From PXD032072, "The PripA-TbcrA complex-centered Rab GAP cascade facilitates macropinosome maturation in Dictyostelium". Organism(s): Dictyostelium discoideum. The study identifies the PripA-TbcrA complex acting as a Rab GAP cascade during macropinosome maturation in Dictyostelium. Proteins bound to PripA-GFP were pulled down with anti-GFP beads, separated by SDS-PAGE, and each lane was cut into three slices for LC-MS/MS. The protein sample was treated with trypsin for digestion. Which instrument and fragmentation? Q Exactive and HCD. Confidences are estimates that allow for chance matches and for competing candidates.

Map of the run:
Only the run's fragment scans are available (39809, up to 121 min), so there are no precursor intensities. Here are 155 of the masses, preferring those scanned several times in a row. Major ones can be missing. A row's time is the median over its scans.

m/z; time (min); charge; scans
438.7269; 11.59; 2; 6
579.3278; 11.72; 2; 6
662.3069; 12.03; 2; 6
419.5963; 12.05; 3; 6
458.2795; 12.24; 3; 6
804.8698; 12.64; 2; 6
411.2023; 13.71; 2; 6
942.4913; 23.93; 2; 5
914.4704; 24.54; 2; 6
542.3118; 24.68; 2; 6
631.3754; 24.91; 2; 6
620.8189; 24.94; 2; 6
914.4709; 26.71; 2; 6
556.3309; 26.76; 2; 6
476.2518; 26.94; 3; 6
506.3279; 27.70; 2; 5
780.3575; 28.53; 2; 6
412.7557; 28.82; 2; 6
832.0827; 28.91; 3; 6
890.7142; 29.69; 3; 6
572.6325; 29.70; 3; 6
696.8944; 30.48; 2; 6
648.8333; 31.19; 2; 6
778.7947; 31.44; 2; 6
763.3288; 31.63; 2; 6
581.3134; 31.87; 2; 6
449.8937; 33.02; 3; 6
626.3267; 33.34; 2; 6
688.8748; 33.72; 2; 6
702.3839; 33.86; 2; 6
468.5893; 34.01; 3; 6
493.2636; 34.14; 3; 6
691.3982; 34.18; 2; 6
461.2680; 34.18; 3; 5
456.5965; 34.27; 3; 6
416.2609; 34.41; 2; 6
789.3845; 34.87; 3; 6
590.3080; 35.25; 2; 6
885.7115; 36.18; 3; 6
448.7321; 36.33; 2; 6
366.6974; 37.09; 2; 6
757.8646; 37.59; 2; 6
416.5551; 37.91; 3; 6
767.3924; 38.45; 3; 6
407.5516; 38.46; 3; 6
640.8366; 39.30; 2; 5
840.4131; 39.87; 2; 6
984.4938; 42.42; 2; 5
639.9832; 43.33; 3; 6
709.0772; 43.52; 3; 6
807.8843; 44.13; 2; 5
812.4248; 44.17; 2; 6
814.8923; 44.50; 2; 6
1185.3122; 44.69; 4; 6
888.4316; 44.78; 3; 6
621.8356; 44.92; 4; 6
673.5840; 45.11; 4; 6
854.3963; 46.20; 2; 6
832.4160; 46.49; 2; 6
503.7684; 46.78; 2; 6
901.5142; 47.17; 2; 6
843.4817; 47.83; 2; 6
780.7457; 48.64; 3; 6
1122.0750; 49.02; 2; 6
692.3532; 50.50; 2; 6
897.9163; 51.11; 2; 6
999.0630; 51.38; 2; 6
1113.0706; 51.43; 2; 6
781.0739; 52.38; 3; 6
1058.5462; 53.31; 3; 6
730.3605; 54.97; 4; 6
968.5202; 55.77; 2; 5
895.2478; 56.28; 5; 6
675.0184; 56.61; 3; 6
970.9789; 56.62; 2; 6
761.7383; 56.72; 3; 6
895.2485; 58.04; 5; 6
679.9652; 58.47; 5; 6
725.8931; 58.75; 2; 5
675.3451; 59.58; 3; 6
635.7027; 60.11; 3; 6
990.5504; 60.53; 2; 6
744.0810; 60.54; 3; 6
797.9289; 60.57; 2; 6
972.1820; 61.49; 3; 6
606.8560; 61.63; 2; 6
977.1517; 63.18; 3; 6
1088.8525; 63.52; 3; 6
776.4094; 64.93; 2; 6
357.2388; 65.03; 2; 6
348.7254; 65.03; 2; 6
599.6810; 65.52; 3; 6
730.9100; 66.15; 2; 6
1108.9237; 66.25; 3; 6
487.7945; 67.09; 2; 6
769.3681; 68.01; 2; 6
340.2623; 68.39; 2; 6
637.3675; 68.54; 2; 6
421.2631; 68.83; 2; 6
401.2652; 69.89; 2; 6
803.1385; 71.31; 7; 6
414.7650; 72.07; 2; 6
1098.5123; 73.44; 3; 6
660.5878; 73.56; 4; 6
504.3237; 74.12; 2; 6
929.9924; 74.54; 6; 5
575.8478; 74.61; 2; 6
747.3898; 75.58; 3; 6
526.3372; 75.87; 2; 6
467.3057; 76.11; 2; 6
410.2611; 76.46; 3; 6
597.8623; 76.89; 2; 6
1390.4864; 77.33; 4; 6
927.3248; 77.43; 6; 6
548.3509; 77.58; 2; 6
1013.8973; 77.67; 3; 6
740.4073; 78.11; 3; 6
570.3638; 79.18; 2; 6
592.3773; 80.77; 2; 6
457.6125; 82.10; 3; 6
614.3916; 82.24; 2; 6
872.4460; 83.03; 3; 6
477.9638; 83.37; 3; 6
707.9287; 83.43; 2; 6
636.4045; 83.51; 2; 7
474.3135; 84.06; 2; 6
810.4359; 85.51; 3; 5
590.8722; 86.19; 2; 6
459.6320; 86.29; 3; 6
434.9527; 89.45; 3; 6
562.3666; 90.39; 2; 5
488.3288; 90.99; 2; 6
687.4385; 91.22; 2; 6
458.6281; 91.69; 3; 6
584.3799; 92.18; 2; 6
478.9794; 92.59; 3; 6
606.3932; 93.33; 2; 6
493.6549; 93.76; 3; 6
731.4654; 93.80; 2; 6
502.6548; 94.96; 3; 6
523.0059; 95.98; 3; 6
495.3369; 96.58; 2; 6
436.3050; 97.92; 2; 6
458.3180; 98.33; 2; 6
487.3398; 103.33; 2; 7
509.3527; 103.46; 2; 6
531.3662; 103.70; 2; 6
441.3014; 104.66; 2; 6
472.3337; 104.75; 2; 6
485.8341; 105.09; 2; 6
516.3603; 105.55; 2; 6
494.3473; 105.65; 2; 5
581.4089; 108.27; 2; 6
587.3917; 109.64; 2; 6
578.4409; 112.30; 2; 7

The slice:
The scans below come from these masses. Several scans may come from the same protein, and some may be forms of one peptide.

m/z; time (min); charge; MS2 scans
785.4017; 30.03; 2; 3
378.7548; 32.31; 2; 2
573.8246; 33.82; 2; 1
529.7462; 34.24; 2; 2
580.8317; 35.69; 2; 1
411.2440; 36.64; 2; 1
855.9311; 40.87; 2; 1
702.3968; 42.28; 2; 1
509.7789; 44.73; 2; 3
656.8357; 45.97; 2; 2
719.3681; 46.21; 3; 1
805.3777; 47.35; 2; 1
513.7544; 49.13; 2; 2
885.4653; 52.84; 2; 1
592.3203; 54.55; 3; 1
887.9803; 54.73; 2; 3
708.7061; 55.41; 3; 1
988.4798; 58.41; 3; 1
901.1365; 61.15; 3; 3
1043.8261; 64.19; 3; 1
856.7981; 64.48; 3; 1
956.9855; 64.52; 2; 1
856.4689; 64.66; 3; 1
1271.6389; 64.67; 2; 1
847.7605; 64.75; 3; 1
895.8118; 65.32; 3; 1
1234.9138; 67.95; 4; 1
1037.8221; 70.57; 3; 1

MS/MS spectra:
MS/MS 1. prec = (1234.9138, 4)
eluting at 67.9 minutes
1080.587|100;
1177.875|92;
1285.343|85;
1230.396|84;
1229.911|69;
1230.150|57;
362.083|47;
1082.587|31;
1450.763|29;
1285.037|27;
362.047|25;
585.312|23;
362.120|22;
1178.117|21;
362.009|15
Assigned peaks: nothing assigned
Sequence: unassigned

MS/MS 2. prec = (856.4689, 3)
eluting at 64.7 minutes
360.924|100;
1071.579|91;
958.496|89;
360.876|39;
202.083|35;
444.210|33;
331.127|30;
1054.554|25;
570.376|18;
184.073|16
Assigned peaks: 958.496 = y8 | 1071.579 = y9 | 202.083 = b2 | 331.127 = b3 | 444.210 = b4 | 1054.554 = y9-NH3 | 184.073 = b2-H2O
Sequence: NSEIILKDLENNIINNNQDIIK
Match confidence: 60%
Protein: DNA2/NAM7 helicase helicase domain-containing protein (DDB_G0290969, Q54FC2), if the peptide is right

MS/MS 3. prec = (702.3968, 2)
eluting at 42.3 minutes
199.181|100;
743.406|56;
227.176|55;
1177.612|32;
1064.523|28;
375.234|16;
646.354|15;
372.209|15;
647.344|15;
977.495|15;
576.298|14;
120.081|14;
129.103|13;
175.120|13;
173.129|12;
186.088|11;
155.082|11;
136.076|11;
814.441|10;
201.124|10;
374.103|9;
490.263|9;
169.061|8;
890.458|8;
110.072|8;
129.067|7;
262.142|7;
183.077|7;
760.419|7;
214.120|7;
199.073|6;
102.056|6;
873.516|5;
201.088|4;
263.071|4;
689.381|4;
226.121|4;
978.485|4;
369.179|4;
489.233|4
Assigned peaks: 262.142 = y2 | 576.298 = y5 | 689.381 = y6 | 890.458 = y8 | 977.495 = y9 | 1064.523 = y10 | 1177.612 = y11 | 227.176 = b2 | 129.103 = y1-H2O | 199.181 = a2 | 173.129 = internal-LS-CO | 201.124 = internal-LS
Sequence: IILSSSNINSLDK
Match confidence: 99%
Protein: DNA2/NAM7 helicase helicase domain-containing protein (DDB_G0290969, Q54FC2)

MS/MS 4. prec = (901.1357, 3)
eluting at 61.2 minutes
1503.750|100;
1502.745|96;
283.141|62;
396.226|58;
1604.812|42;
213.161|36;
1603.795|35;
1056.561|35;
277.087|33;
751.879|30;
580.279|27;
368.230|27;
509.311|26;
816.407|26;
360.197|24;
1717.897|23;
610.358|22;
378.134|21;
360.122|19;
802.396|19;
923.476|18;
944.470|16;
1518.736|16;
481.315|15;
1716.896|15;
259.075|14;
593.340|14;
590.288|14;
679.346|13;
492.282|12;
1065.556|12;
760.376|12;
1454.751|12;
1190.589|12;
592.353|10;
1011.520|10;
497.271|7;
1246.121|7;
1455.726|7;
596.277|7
Assigned peaks: 580.279 = y5 | 679.346 = y6 | 816.407 = y7 | 944.470 = y8 | 1502.745 = y13 | 751.879 = y13++ | 1603.795 = y14 | 802.396 = y14++ | 1716.896 = y15 | 1056.561 = y19++ | 213.161 = b2 | 360.197 = b3 | 590.288 = b5 | 283.141 = internal-PAN | 360.122 = internal-M(+15.99)ET-H2O | 378.134 = internal-M(+15.99)ET | 396.226 = internal-PANL | 509.311 = internal-PANLL | 610.358 = internal-PANLLT | 1503.750 = y13 isotope | 1604.812 = y14 isotope | 1717.897 = y15 isotope
Sequence: VLM(+15.99)ETPANLLTPTNFVQHVSSQMK
Match confidence: 90%
Protein: Cytosol aminopeptidase (lap, Q5V9F0)

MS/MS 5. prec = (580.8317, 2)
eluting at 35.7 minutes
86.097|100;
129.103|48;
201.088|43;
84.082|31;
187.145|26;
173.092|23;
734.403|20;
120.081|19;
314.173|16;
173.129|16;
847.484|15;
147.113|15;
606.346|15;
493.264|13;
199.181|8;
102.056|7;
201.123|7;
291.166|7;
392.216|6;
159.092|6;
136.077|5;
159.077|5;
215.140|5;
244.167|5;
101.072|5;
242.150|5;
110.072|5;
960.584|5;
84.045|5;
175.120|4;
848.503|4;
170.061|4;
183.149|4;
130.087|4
Assigned peaks: 147.113 = y1 | 291.166 = y3 | 392.216 = y4 | 493.264 = y5 | 606.346 = y6 | 734.403 = y7 | 847.484 = y8 | 960.584 = y9 | 201.088 = b2 | 314.173 = b3 | 129.103 = y1-H2O | 130.087 = y1-NH3 | 173.092 = a2 | 159.077 = internal-TG | 187.145 = internal-IT-CO | 215.140 = internal-IT | 242.150 = internal-IQ | 84.045 = immonium E-H2O | 84.082 = immonium K-NH3 | 86.097 = immonium L/I | 101.072 = immonium Q | 102.056 = immonium E
Sequence: AEIIQITTGSK
Match confidence: 99%
Protein: DNA repair protein RAD51 homolog (DDB_G0273139, Q557E6)

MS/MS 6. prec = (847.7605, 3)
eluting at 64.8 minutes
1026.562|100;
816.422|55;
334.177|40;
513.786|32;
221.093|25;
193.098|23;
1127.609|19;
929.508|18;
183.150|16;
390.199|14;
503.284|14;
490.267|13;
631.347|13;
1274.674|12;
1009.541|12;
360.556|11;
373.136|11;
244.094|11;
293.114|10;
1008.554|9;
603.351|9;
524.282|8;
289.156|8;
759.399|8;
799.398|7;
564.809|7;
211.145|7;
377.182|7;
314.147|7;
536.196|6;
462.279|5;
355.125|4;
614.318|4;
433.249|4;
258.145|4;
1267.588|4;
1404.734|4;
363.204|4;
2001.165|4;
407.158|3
Assigned peaks: 390.199 = y3 | 503.284 = y4 | 631.347 = y5 | 759.399 = y6 | 816.422 = y7 | 929.508 = y8 | 1026.562 = y9 | 513.786 = y9++ | 1127.609 = y10 | 1274.674 = y11 | 221.093 = b2 | 334.177 = b3 | 433.249 = b4 | 490.267 = b5 | 603.351 = b6 | 1267.588 = b11 | 258.145 = y2-H2O | 614.318 = y5-NH3 | 799.398 = y7-NH3 | 1008.554 = y9-H2O | 1009.541 = y9-NH3 | 193.098 = a2 | 183.150 = internal-PL-CO | 211.145 = internal-PL | 244.094 = internal-EN | 293.114 = internal-YE | 314.147 = internal-GQQ | 355.125 = internal-ENE-H2O | 373.136 = internal-ENE | 407.158 = internal-YEN | 524.282 = internal-PLGQQ | 536.196 = internal-YENE
Sequence: GYIVGIYENEEFTPLGQQLNEK
Match confidence: 99%
Protein: Cytosol aminopeptidase (lap, Q5V9F0)

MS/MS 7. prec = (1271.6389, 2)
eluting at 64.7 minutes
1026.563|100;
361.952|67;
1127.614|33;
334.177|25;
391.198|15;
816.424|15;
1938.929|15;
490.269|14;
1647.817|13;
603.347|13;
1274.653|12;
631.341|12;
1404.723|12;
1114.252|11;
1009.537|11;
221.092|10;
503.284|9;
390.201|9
Assigned peaks: 390.201 = y3 | 503.284 = y4 | 631.341 = y5 | 816.424 = y7 | 1026.563 = y9 | 1127.614 = y10 | 1938.929 = y16 | 221.092 = b2 | 334.177 = b3 | 490.269 = b5 | 603.347 = b6 | 1009.537 = y9-NH3
Sequence: GYIVGIYENEEFTPLGQQLNEK picked at isotope +1
Match confidence: 95%
Protein: Cytosol aminopeptidase (lap, Q5V9F0)

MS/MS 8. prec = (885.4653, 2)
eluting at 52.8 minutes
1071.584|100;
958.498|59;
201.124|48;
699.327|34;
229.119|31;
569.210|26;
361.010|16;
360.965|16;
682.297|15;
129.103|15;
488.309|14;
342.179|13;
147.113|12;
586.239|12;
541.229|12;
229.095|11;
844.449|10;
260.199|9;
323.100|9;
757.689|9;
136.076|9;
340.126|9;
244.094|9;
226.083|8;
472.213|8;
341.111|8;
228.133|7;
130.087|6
Assigned peaks: 147.113 = y1 | 260.199 = y2 | 488.309 = y4 | 844.449 = y7 | 958.498 = y8 | 1071.584 = y9 | 229.119 = b2 | 472.213 = b4 | 586.239 = b5 | 699.327 = b6 | 129.103 = y1-H2O | 130.087 = y1-NH3 | 569.210 = b5-NH3 | 682.297 = b6-NH3 | 201.124 = a2 | 226.083 = internal-EN-H2O | 228.133 = internal-NI | 229.095 = internal-NN | 244.094 = internal-EN | 342.179 = internal-NNI
Sequence: DLENNIINNNQDIIK
Match confidence: 99%
Protein: DNA2/NAM7 helicase helicase domain-containing protein (DDB_G0290969, Q54FC2)

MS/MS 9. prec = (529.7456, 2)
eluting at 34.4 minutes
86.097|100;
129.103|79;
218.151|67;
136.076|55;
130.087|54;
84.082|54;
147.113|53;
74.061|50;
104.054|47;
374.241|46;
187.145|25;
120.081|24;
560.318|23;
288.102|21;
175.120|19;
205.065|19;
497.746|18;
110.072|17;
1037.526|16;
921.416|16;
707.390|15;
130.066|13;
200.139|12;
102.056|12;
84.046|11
Assigned peaks: 147.113 = y1 | 218.151 = y2 | 374.241 = y4 | 560.318 = y5 | 707.390 = y6 | 205.065 = b2 | 129.103 = y1-H2O | 130.087 = y1-NH3 | 200.139 = y2-H2O | 288.102 = b3-CH4SO | 497.746 = precursor-CH4SO++ | 84.082 = immonium K-NH3 | 104.054 = immonium M | 120.081 = immonium F
Sequence: M(+15.99)GM(+15.99)FWGVAK
Match confidence: 99%
Protein: Cytosol aminopeptidase (lap, Q5V9F0)

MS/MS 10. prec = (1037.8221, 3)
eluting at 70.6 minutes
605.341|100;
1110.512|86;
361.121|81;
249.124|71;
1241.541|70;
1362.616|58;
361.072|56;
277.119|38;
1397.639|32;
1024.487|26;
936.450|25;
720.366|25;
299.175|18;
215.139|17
Assigned peaks: 605.341 = y5 | 720.366 = y6 | 936.450 = y8 | 1110.512 = y10 | 1241.541 = y11 | 1397.639 = y13 | 277.119 = b2 | 249.124 = a2 | 215.139 = internal-IT
Sequence: EFITADQSWSHLDIAGVMSSSEDGPYIR
Match confidence: 90%
Protein: Cytosol aminopeptidase (lap, Q5V9F0)

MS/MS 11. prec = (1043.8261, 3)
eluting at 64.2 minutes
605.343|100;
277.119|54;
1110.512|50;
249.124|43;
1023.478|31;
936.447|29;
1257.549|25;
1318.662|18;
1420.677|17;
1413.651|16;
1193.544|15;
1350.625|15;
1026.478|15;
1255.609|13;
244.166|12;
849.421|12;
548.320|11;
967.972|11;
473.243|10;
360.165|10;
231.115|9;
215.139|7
Assigned peaks: 548.320 = y4 | 605.343 = y5 | 849.421 = y7 | 936.447 = y8 | 1023.478 = y9 | 1110.512 = y10 | 1257.549 = y11 | 1413.651 = y13 | 277.119 = b2 | 1193.544 = y11-CH4SO | 1420.677 = y14-CH4SO | 473.243 = b4-H2O | 249.124 = a2 | 215.139 = internal-IT
Sequence: EFITADQSWSHLDIAGVM(+15.99)SSSEDGPYIR picked at isotope +2
Match confidence: 90%
Protein: Cytosol aminopeptidase (lap, Q5V9F0)

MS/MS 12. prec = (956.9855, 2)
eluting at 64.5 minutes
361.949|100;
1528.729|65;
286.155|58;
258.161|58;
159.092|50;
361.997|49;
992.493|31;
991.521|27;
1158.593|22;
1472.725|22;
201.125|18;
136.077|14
Assigned peaks: 1158.593 = y10 | 1528.729 = y14 | 286.155 = b2 | 258.161 = a2 | 136.077 = immonium Y | 159.092 = immonium W
Sequence: WVVGPDTTTSDLYFGVR
Match confidence: 60%
Protein: F-box domain-containing protein (DDB_G0281783, Q54TF2), if the peptide is right

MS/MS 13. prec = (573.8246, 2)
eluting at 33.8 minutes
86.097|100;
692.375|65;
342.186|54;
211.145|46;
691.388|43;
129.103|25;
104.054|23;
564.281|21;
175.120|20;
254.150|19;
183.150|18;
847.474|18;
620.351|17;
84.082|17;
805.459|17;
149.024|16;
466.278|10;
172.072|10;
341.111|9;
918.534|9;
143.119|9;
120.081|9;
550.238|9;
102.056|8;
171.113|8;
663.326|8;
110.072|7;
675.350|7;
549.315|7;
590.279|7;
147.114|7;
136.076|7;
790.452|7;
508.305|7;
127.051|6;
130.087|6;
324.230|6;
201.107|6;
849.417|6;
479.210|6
Assigned peaks: 147.114 = y1 | 466.278 = y3 | 692.375 = y5 | 805.459 = y6 | 508.305 = y8++ | 342.186 = b3 | 129.103 = y1-H2O | 130.087 = y1-NH3 | 675.350 = y5-NH3 | 201.107 = a2 | 183.150 = internal-PL-CO | 211.145 = internal-PL | 324.230 = internal-PLI | 84.082 = immonium K-NH3 | 86.097 = immonium L/I | 102.056 = immonium E | 104.054 = immonium M | 136.076 = immonium Y
Sequence: MPLIPEYRK
Match confidence: 99%
Protein: Cytosol aminopeptidase (lap, Q5V9F0)

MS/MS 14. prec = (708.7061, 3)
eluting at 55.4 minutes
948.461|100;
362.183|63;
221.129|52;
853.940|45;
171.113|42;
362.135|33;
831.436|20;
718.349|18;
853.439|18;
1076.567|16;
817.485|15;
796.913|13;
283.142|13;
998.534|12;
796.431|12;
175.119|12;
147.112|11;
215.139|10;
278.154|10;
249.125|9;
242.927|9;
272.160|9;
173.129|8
Assigned peaks: 147.112 = y1 | 278.154 = y2 | 948.461 = y9 | 1076.567 = y10 | 853.439 = y17++ | 171.113 = b2 | 272.160 = b3
Sequence: GITFDSGGISIKPSANMGLMK
Match confidence: 90%
Protein: Cytosol aminopeptidase (lap, Q5V9F0)

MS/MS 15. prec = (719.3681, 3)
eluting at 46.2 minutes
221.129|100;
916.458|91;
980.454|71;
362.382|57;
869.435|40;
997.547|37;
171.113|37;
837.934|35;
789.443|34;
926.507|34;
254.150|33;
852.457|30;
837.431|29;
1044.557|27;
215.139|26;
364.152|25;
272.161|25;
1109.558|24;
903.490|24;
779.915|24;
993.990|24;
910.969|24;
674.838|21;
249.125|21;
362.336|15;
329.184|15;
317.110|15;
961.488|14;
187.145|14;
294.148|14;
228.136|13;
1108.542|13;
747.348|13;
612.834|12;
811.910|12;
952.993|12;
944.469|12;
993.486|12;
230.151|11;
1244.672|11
Compared with scan 14, the neutral mass is about 31.99 Da heavier. Recurring here: that scan's b2 and b3. Shifted by that mass, divided by the ion's charge: scan 14's y9 to 980.454, y10 to 1108.542, y17++ to 869.435.
Assigned peaks: 294.148 = y2 | 980.454 = y9 | 1108.542 = y10 | 811.910 = y16++ | 869.435 = y17++ | 993.486 = y19++ | 171.113 = b2 | 272.161 = b3 | 230.151 = y2-CH4SO | 916.458 = y9-CH4SO | 1044.557 = y10-CH4SO | 1244.672 = y12-CH4SO | 779.915 = y16-CH4SO++ | 837.431 = y17-CH4SO++ | 961.488 = y19-CH4SO++ | 254.150 = b3-H2O | 228.136 = internal-GGI | 317.110 = internal-DSGG | 364.152 = internal-TFD | 837.934 = y17-CH4SO++ isotope | 993.990 = y19++ isotope
Sequence: GITFDSGGISIKPSANM(+15.99)GLM(+15.99)K
Match confidence: 90%
Protein: Cytosol aminopeptidase (lap, Q5V9F0)

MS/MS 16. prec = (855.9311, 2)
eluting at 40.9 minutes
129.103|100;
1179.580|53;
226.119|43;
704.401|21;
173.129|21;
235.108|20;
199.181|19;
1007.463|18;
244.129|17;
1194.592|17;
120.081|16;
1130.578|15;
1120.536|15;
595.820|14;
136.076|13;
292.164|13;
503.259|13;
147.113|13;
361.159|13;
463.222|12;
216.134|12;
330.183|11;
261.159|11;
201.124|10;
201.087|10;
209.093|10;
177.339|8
Assigned peaks: 147.113 = y1 | 261.159 = y2 | 503.259 = y4 | 1007.463 = y8 | 1120.536 = y9 | 235.108 = b2 | 463.222 = b4 | 704.401 = b6 | 129.103 = y1-H2O | 244.129 = y2-NH3 | 330.183 = b3-H2O | 120.081 = immonium F
Sequence: FSIDKINFNENQNK
Match confidence: 99%
Protein: DNA2/NAM7 helicase helicase domain-containing protein (DDB_G0290969, Q54FC2)

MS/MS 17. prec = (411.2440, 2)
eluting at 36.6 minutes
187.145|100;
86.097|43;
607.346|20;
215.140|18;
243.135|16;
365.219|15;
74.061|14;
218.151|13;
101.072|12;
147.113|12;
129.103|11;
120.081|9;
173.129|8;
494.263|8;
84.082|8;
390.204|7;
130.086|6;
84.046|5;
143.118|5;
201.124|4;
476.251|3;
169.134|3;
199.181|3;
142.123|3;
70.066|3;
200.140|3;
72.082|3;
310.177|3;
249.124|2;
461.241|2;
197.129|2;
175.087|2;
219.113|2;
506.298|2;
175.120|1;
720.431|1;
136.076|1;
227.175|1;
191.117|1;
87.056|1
Assigned peaks: 147.113 = y1 | 218.151 = y2 | 365.219 = y3 | 494.263 = y4 | 607.346 = y5 | 720.431 = y6 | 215.140 = b2 | 129.103 = y1-H2O | 130.086 = y1-NH3 | 200.140 = y2-H2O | 201.124 = y2-NH3 | 476.251 = y4-H2O | 197.129 = b2-H2O | 74.061 = a1 | 187.145 = a2 | 191.117 = internal-FA-CO | 199.181 = internal-LI-CO | 219.113 = internal-FA | 227.175 = internal-LI | 243.135 = internal-IE | 390.204 = internal-IEF | 461.241 = internal-IEFA | 84.046 = immonium E-H2O | 84.082 = immonium K-NH3 | 86.097 = immonium L/I | 120.081 = immonium F
Sequence: TLIEFAK
Match confidence: 99%
Protein: Cytosol aminopeptidase (lap, Q5V9F0)

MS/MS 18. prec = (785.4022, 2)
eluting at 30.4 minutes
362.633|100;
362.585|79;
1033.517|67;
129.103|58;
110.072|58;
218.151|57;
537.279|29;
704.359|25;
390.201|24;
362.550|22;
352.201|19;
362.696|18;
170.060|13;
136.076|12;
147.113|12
Assigned peaks: 147.113 = y1 | 218.151 = y2 | 390.201 = y4 | 704.359 = y7 | 1033.517 = y10 | 537.279 = b5 | 129.103 = y1-H2O | 352.201 = internal-THL | 110.072 = immonium H
Sequence: NATHLTIDSNIGDAK
Match confidence: 90%
Protein: Cytosol aminopeptidase (lap, Q5V9F0)

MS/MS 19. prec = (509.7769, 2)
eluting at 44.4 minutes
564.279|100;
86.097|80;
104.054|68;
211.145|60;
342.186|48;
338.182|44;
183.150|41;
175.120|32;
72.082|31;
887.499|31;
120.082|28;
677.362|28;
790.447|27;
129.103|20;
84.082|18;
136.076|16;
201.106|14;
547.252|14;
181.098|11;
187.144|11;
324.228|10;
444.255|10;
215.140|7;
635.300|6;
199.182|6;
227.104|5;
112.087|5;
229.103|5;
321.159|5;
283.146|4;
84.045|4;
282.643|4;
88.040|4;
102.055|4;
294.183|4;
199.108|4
Compared with scan 13, the neutral mass is about 128.10 Da lighter. The peaks in common include that scan's b3. Moved by the same mass, divided by the ion's charge: that scan's y3 to 338.182 (y2 here), y5 to 564.279 (y4 here), y6 to 677.362 (y5 here), y8++ to 444.255 (y7++ here).
Assigned peaks: 175.120 = y1 | 338.182 = y2 | 564.279 = y4 | 282.643 = y4++ | 677.362 = y5 | 790.447 = y6 | 887.499 = y7 | 444.255 = y7++ | 229.103 = b2 | 342.186 = b3 | 321.159 = y2-NH3 | 547.252 = y4-NH3 | 201.106 = a2 | 183.150 = internal-PL-CO | 199.108 = internal-PE-CO | 211.145 = internal-PL | 227.104 = internal-PE | 324.228 = internal-PLI | 84.045 = immonium E-H2O | 86.097 = immonium L/I | 102.055 = immonium E | 104.054 = immonium M | 112.087 = immonium R-NH3 | 136.076 = immonium Y
Sequence: MPLIPEYR
Match confidence: 99%
Protein: Cytosol aminopeptidase (lap, Q5V9F0)

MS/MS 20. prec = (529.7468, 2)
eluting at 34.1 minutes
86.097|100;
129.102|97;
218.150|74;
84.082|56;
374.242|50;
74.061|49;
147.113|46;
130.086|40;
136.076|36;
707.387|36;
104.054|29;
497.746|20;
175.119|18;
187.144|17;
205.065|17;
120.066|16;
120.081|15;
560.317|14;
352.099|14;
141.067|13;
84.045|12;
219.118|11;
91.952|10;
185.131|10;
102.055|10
Same precursor as scan 9 and at about the same time. Recurring here: scan 9's b2, y1, y2, y4, y5 and y6.
Assigned peaks: 147.113 = y1 | 218.150 = y2 | 374.242 = y4 | 560.317 = y5 | 707.387 = y6 | 205.065 = b2 | 352.099 = b3 | 129.102 = y1-H2O | 130.086 = y1-NH3 | 141.067 = b2-CH4SO | 497.746 = precursor-CH4SO++ | 84.082 = immonium K-NH3 | 104.054 = immonium M | 120.081 = immonium F
Sequence: M(+15.99)GM(+15.99)FWGVAK
Match confidence: 99%
Protein: Cytosol aminopeptidase (lap, Q5V9F0)

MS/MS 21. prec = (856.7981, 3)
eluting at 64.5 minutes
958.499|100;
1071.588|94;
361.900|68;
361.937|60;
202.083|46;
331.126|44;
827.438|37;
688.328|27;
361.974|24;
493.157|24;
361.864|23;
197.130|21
Assigned peaks: 958.499 = y8 | 1071.588 = y9 | 202.083 = b2 | 331.126 = b3 | 827.438 = y7-NH3
Sequence: NSEIILKDLENNIINNNQDIIK picked at isotope +1
Match confidence: 25%
Competing matches: NSEIILKDLEN(+0.98)NIINNNQDIIK [20%]; NSEIILKDLENN(+0.98)IINNNQDIIK [15%]
The extra dalton could be deamidation or an isotope peak.
Protein: DNA2/NAM7 helicase helicase domain-containing protein (DDB_G0290969, Q54FC2), if the peptide is right

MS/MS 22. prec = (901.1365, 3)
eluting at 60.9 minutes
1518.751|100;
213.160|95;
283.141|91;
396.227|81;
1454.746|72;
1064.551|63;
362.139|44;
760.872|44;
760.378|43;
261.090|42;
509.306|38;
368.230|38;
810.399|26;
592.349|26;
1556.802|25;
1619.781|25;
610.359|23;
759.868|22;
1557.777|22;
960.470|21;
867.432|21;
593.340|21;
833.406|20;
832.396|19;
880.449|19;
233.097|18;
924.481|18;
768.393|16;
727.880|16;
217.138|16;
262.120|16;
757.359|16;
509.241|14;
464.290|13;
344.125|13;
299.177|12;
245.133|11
Assigned peaks: 509.241 = y4 | 832.396 = y7 | 960.470 = y8 | 1518.751 = y13 | 759.868 = y13++ | 1619.781 = y14 | 810.399 = y14++ | 1064.551 = y19++ | 213.160 = b2 | 1454.746 = y13-CH4SO | 727.880 = y13-CH4SO++ | 283.141 = internal-PAN | 362.139 = internal-MET | 396.227 = internal-PANL | 509.306 = internal-PANLL | 610.359 = internal-PANLLT | 833.406 = y7 isotope
Sequence: VLMETPANLLTPTNFVQHVSSQM(+15.99)K
Match confidence: 90%
Protein: Cytosol aminopeptidase (lap, Q5V9F0)

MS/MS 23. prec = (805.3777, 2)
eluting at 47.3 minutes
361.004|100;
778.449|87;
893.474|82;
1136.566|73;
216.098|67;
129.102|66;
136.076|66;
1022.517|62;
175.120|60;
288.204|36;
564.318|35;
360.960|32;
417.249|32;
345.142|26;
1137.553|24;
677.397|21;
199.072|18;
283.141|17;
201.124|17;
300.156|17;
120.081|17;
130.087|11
Assigned peaks: 175.120 = y1 | 288.204 = y2 | 417.249 = y3 | 564.318 = y4 | 677.397 = y5 | 778.449 = y6 | 893.474 = y7 | 1022.517 = y8 | 1136.566 = y9 | 216.098 = b2 | 345.142 = b3 | 199.072 = b2-NH3 | 120.081 = immonium F
Sequence: TNEENEDTLFEIR
Match confidence: 99%
Protein: Ran-specific GTPase-activating protein homolog (ranbp1, Q54KD9)

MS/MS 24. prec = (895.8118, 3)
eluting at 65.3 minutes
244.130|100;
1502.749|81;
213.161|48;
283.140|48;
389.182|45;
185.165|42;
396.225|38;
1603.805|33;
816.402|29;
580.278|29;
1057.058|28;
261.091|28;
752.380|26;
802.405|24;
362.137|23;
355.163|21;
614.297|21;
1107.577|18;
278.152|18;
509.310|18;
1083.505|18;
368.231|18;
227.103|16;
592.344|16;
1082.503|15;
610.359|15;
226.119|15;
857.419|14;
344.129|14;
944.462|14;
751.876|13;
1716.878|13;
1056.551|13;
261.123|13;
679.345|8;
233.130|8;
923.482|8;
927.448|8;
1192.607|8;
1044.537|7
Compared with scan 4, this peptide measures about 15.97 Da lighter. Shared peaks include scan 4's y7, y8, y13, y13++, y14, y14++, y15 and y19++.
Assigned peaks: 278.152 = y2 | 580.278 = y5 | 679.345 = y6 | 816.402 = y7 | 944.462 = y8 | 1502.749 = y13 | 751.876 = y13++ | 1603.805 = y14 | 802.405 = y14++ | 1716.878 = y15 | 1056.551 = y19++ | 213.161 = b2 | 261.123 = y2-NH3 | 389.182 = y3-NH3 | 927.448 = y8-NH3 | 185.165 = a2 | 261.091 = internal-ME | 283.140 = internal-PAN | 344.129 = internal-MET-H2O | 362.137 = internal-MET | 396.225 = internal-PANL | 509.310 = internal-PANLL | 610.359 = internal-PANLLT | 1057.058 = y19++ isotope
Sequence: VLMETPANLLTPTNFVQHVSSQMK
Match confidence: 90%
Protein: Cytosol aminopeptidase (lap, Q5V9F0)

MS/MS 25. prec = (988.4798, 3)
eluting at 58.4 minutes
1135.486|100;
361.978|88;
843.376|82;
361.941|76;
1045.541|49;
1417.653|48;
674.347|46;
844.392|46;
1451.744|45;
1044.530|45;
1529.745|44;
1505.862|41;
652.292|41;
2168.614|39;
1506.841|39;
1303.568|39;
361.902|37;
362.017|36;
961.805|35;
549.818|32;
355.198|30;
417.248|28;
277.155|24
Assigned peaks: 417.248 = y3 | 674.347 = y5 | 1044.530 = y8 | 1529.745 = y12 | 843.376 = b7 | 1135.486 = b9 | 1303.568 = b11-H2O | 652.292 = b11-H2O++ | 1417.653 = b12-NH3 | 1045.541 = y8 isotope
Sequence: HQYNQTAYEVSILENEQELEQLER
Match confidence: 90%
Protein: Mei2-like C-terminal RNA recognition motif domain-containing protein (DDB_G0279255, Q54X23)

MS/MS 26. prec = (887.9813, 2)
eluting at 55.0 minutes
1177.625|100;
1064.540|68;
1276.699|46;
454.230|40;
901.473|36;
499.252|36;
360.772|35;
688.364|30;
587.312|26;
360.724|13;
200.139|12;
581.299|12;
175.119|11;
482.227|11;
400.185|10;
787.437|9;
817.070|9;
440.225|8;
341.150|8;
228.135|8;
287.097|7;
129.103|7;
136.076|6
Assigned peaks: 175.119 = y1 | 587.312 = y5 | 688.364 = y6 | 787.437 = y7 | 901.473 = y8 | 1064.540 = y9 | 1177.625 = y10 | 1276.699 = y11 | 499.252 = b5 | 482.227 = b5-NH3 | 581.299 = b6-NH3 | 129.103 = a2 | 200.139 = internal-NL-CO | 228.135 = internal-NL | 287.097 = internal-GDN | 400.185 = internal-GDNL | 136.076 = immonium Y
Sequence: VGDNLVLYNVTPEVSR
Match confidence: 99%
Protein: Cytosol aminopeptidase (lap, Q5V9F0)

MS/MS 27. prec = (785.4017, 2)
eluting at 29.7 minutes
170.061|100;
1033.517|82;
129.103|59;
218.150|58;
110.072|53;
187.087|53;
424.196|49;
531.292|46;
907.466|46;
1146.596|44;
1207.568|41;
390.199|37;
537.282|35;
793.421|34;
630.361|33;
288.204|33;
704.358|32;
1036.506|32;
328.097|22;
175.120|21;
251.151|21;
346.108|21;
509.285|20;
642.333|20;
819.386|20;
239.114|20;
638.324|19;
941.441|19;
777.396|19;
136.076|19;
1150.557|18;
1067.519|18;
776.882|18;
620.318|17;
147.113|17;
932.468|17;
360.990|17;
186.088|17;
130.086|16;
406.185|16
The same precursor as scan 18. The peaks in common include that scan's b5, y1, y2, y4, y7 and y10.
Assigned peaks: 147.113 = y1 | 218.150 = y2 | 390.199 = y4 | 704.358 = y7 | 819.386 = y8 | 932.468 = y9 | 1033.517 = y10 | 1146.596 = y11 | 642.333 = y12++ | 186.088 = b2 | 424.196 = b4 | 537.282 = b5 | 638.324 = b6 | 1067.519 = b10 | 129.103 = y1-H2O | 130.086 = y1-NH3 | 406.185 = b4-H2O | 620.318 = b6-H2O | 509.285 = a5 | 776.882 = precursor-NH3++ | 239.114 = internal-TH | 251.151 = internal-HL | 110.072 = immonium H
Sequence: NATHLTIDSNIGDAK
Match confidence: 99%
Protein: Cytosol aminopeptidase (lap, Q5V9F0)

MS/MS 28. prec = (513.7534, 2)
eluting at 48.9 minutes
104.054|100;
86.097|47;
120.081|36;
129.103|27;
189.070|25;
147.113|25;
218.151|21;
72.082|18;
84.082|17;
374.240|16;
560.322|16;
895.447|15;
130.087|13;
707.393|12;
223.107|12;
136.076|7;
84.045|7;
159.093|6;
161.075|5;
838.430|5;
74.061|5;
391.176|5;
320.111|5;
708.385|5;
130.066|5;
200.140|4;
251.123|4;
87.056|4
Against scan 9, the neutral mass is about 31.98 Da lighter. Recurring here: that scan's y1, y2, y4, y5 and y6.
Assigned peaks: 147.113 = y1 | 218.151 = y2 | 374.240 = y4 | 560.322 = y5 | 707.393 = y6 | 838.430 = y7 | 895.447 = y8 | 189.070 = b2 | 320.111 = b3 | 129.103 = y1-H2O | 130.087 = y1-NH3 | 200.140 = y2-H2O | 161.075 = a2 | 391.176 = internal-FWG | 72.082 = immonium V | 84.082 = immonium K-NH3 | 104.054 = immonium M | 120.081 = immonium F | 159.093 = immonium W
Sequence: MGMFWGVAK
Match confidence: 99%
Protein: Cytosol aminopeptidase (lap, Q5V9F0)

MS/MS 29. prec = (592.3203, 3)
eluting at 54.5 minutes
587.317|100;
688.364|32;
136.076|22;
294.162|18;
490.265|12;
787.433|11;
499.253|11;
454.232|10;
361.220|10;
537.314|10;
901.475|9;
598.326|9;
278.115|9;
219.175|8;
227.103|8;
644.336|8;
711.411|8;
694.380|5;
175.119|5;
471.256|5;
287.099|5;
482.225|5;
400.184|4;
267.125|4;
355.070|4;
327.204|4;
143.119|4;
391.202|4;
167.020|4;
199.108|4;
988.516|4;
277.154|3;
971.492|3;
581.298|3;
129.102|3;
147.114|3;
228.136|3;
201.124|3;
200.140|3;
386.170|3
The same neutral mass as scan 26, in a different charge state and at about the same time. Shared peaks include that scan's b5, y1, y5, y6, y7 and y8.
Assigned peaks: 175.119 = y1 | 361.220 = y3 | 490.265 = y4 | 587.317 = y5 | 294.162 = y5++ | 688.364 = y6 | 787.433 = y7 | 901.475 = y8 | 386.170 = b4 | 499.253 = b5 | 598.326 = b6 | 711.411 = b7 | 988.516 = b9 | 482.225 = b5-NH3 | 581.298 = b6-NH3 | 694.380 = b7-NH3 | 971.492 = b9-NH3 | 129.102 = a2 | 471.256 = a5 | 199.108 = internal-TP | 200.140 = internal-NL-CO | 201.124 = internal-VT | 227.103 = internal-PE | 228.136 = internal-NL | 277.154 = internal-LY | 278.115 = internal-YN | 287.099 = internal-GDN | 327.204 = internal-NLV | 400.184 = internal-GDNL | 136.076 = immonium Y
Sequence: VGDNLVLYNVTPEVSR
Match confidence: 99%
Protein: Cytosol aminopeptidase (lap, Q5V9F0)

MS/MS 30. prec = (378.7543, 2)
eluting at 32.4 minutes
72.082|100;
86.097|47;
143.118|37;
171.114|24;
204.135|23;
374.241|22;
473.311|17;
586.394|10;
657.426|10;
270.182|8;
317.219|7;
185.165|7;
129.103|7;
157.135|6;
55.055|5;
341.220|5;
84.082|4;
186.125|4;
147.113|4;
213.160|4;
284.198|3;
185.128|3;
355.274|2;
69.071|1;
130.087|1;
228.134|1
Assigned peaks: 147.113 = y1 | 204.135 = y2 | 317.219 = y3 | 374.241 = y4 | 473.311 = y5 | 586.394 = y6 | 657.426 = y7 | 171.114 = b2 | 284.198 = b3 | 129.103 = y1-H2O | 130.087 = y1-NH3 | 186.125 = y2-H2O | 143.118 = a2 | 157.135 = internal-AI-CO | 185.128 = internal-AI | 185.165 = internal-IV-CO | 213.160 = internal-IV | 228.134 = internal-GLG | 270.182 = internal-IVG | 341.220 = internal-AIVG | 72.082 = immonium V | 84.082 = immonium K-NH3 | 86.097 = immonium L/I
Sequence: VAIVGLGK
Match confidence: 99%
Protein: Cytosol aminopeptidase (lap, Q5V9F0)

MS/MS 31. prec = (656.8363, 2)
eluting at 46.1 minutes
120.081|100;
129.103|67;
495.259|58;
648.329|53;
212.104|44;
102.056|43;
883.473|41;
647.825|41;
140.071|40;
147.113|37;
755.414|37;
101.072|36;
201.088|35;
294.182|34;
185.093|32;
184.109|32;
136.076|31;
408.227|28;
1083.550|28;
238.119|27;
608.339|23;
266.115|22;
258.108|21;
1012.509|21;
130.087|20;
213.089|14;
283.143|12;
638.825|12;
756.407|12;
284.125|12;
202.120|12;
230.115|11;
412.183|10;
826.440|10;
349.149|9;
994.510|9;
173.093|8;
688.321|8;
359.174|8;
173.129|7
Assigned peaks: 147.113 = y1 | 294.182 = y2 | 408.227 = y3 | 495.259 = y4 | 608.339 = y5 | 755.414 = y6 | 826.440 = y7 | 883.473 = y8 | 1012.509 = y9 | 1083.550 = y10 | 230.115 = b2 | 129.103 = y1-H2O | 130.087 = y1-NH3 | 994.510 = y9-H2O | 212.104 = b2-H2O | 213.089 = b2-NH3 | 283.143 = b3-H2O | 284.125 = b3-NH3 | 412.183 = b4-H2O | 101.072 = a1 | 202.120 = a2 | 647.825 = precursor-H2O++ | 648.329 = precursor-NH3++ | 173.093 = internal-TA | 201.088 = internal-AE | 258.108 = internal-AEG | 102.056 = immonium E | 120.081 = immonium F
Sequence: QTAEGAFLSNFK
Match confidence: 99%
Protein: Cytosol aminopeptidase (lap, Q5V9F0)

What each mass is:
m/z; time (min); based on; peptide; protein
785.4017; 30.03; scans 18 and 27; NATHLTIDSNIGDAK; lap
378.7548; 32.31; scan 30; VAIVGLGK; lap
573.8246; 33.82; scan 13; MPLIPEYRK; lap
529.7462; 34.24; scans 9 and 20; M(+15.99)GM(+15.99)FWGVAK; lap
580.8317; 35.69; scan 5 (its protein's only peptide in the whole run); AEIIQITTGSK; DNA repair protein RAD51 homolog (Q557E6) (rests on one peptide)
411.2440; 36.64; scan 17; TLIEFAK; lap
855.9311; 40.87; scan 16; FSIDKINFNENQNK; DNA2/NAM7 helicase helicase domain-containing protein (Q54FC2)
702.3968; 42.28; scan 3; IILSSSNINSLDK; DNA2/NAM7 helicase helicase domain-containing protein (Q54FC2)
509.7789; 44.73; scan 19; MPLIPEYR; lap
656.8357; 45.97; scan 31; QTAEGAFLSNFK; lap
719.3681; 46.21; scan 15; GITFDSGGISIKPSANM(+15.99)GLM(+15.99)K; lap
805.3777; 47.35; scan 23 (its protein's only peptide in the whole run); TNEENEDTLFEIR; ranbp1 (rests on one peptide)
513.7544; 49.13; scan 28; MGMFWGVAK; lap
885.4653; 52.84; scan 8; DLENNIINNNQDIIK; DNA2/NAM7 helicase helicase domain-containing protein (Q54FC2)
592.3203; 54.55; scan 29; VGDNLVLYNVTPEVSR; lap
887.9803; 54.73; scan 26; VGDNLVLYNVTPEVSR; lap
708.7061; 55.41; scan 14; GITFDSGGISIKPSANMGLMK; lap
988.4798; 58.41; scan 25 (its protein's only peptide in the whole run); HQYNQTAYEVSILENEQELEQLER; Mei2-like C-terminal RNA recognition motif domain-containing protein (Q54X23) (rests on one peptide)
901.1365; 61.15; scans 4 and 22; VLM(+15.99)ETPANLLTPTNFVQHVSSQMK; lap
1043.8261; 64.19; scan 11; EFITADQSWSHLDIAGVM(+15.99)SSSEDGPYIR picked at isotope +2; lap
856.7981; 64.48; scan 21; NSEIILKDLENNIINNNQDIIK picked at isotope +1 (only a guess); DNA2/NAM7 helicase helicase domain-containing protein (Q54FC2), if the peptide is right
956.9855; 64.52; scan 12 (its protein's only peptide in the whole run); WVVGPDTTTSDLYFGVR (uncertain); F-box domain-containing protein (Q54TF2), if the peptide is right (rests on one peptide)
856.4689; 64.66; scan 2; NSEIILKDLENNIINNNQDIIK (uncertain); DNA2/NAM7 helicase helicase domain-containing protein (Q54FC2), if the peptide is right
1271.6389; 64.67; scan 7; GYIVGIYENEEFTPLGQQLNEK picked at isotope +1; lap
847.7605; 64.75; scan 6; GYIVGIYENEEFTPLGQQLNEK; lap
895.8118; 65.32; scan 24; VLMETPANLLTPTNFVQHVSSQMK; lap
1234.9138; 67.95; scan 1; unknown; -
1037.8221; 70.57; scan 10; EFITADQSWSHLDIAGVMSSSEDGPYIR; lap

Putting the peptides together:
- Scans 3, 8 and 16: 3 peptides of DNA2/NAM7 helicase helicase domain-containing protein (DDB_G0290969, Q54FC2). These scans cover residues 124-137, 184-198 and 338-350 of its 392 residues. Scans 2 and 21 may belong here too.
- Scans 4, 6, 7, 9, 10, 11, 13, 14, 15, 17, 18, 19, 20, 22, 24, 26, 27, 28, 29, 30 and 31: 12 peptides of Cytosol aminopeptidase (lap, Q5V9F0). These scans cover residues 37-58, 76-99, 129-155, 203-226, 249-257, 287-307, 436-444, 473-500 and 510-516 of its 520 residues.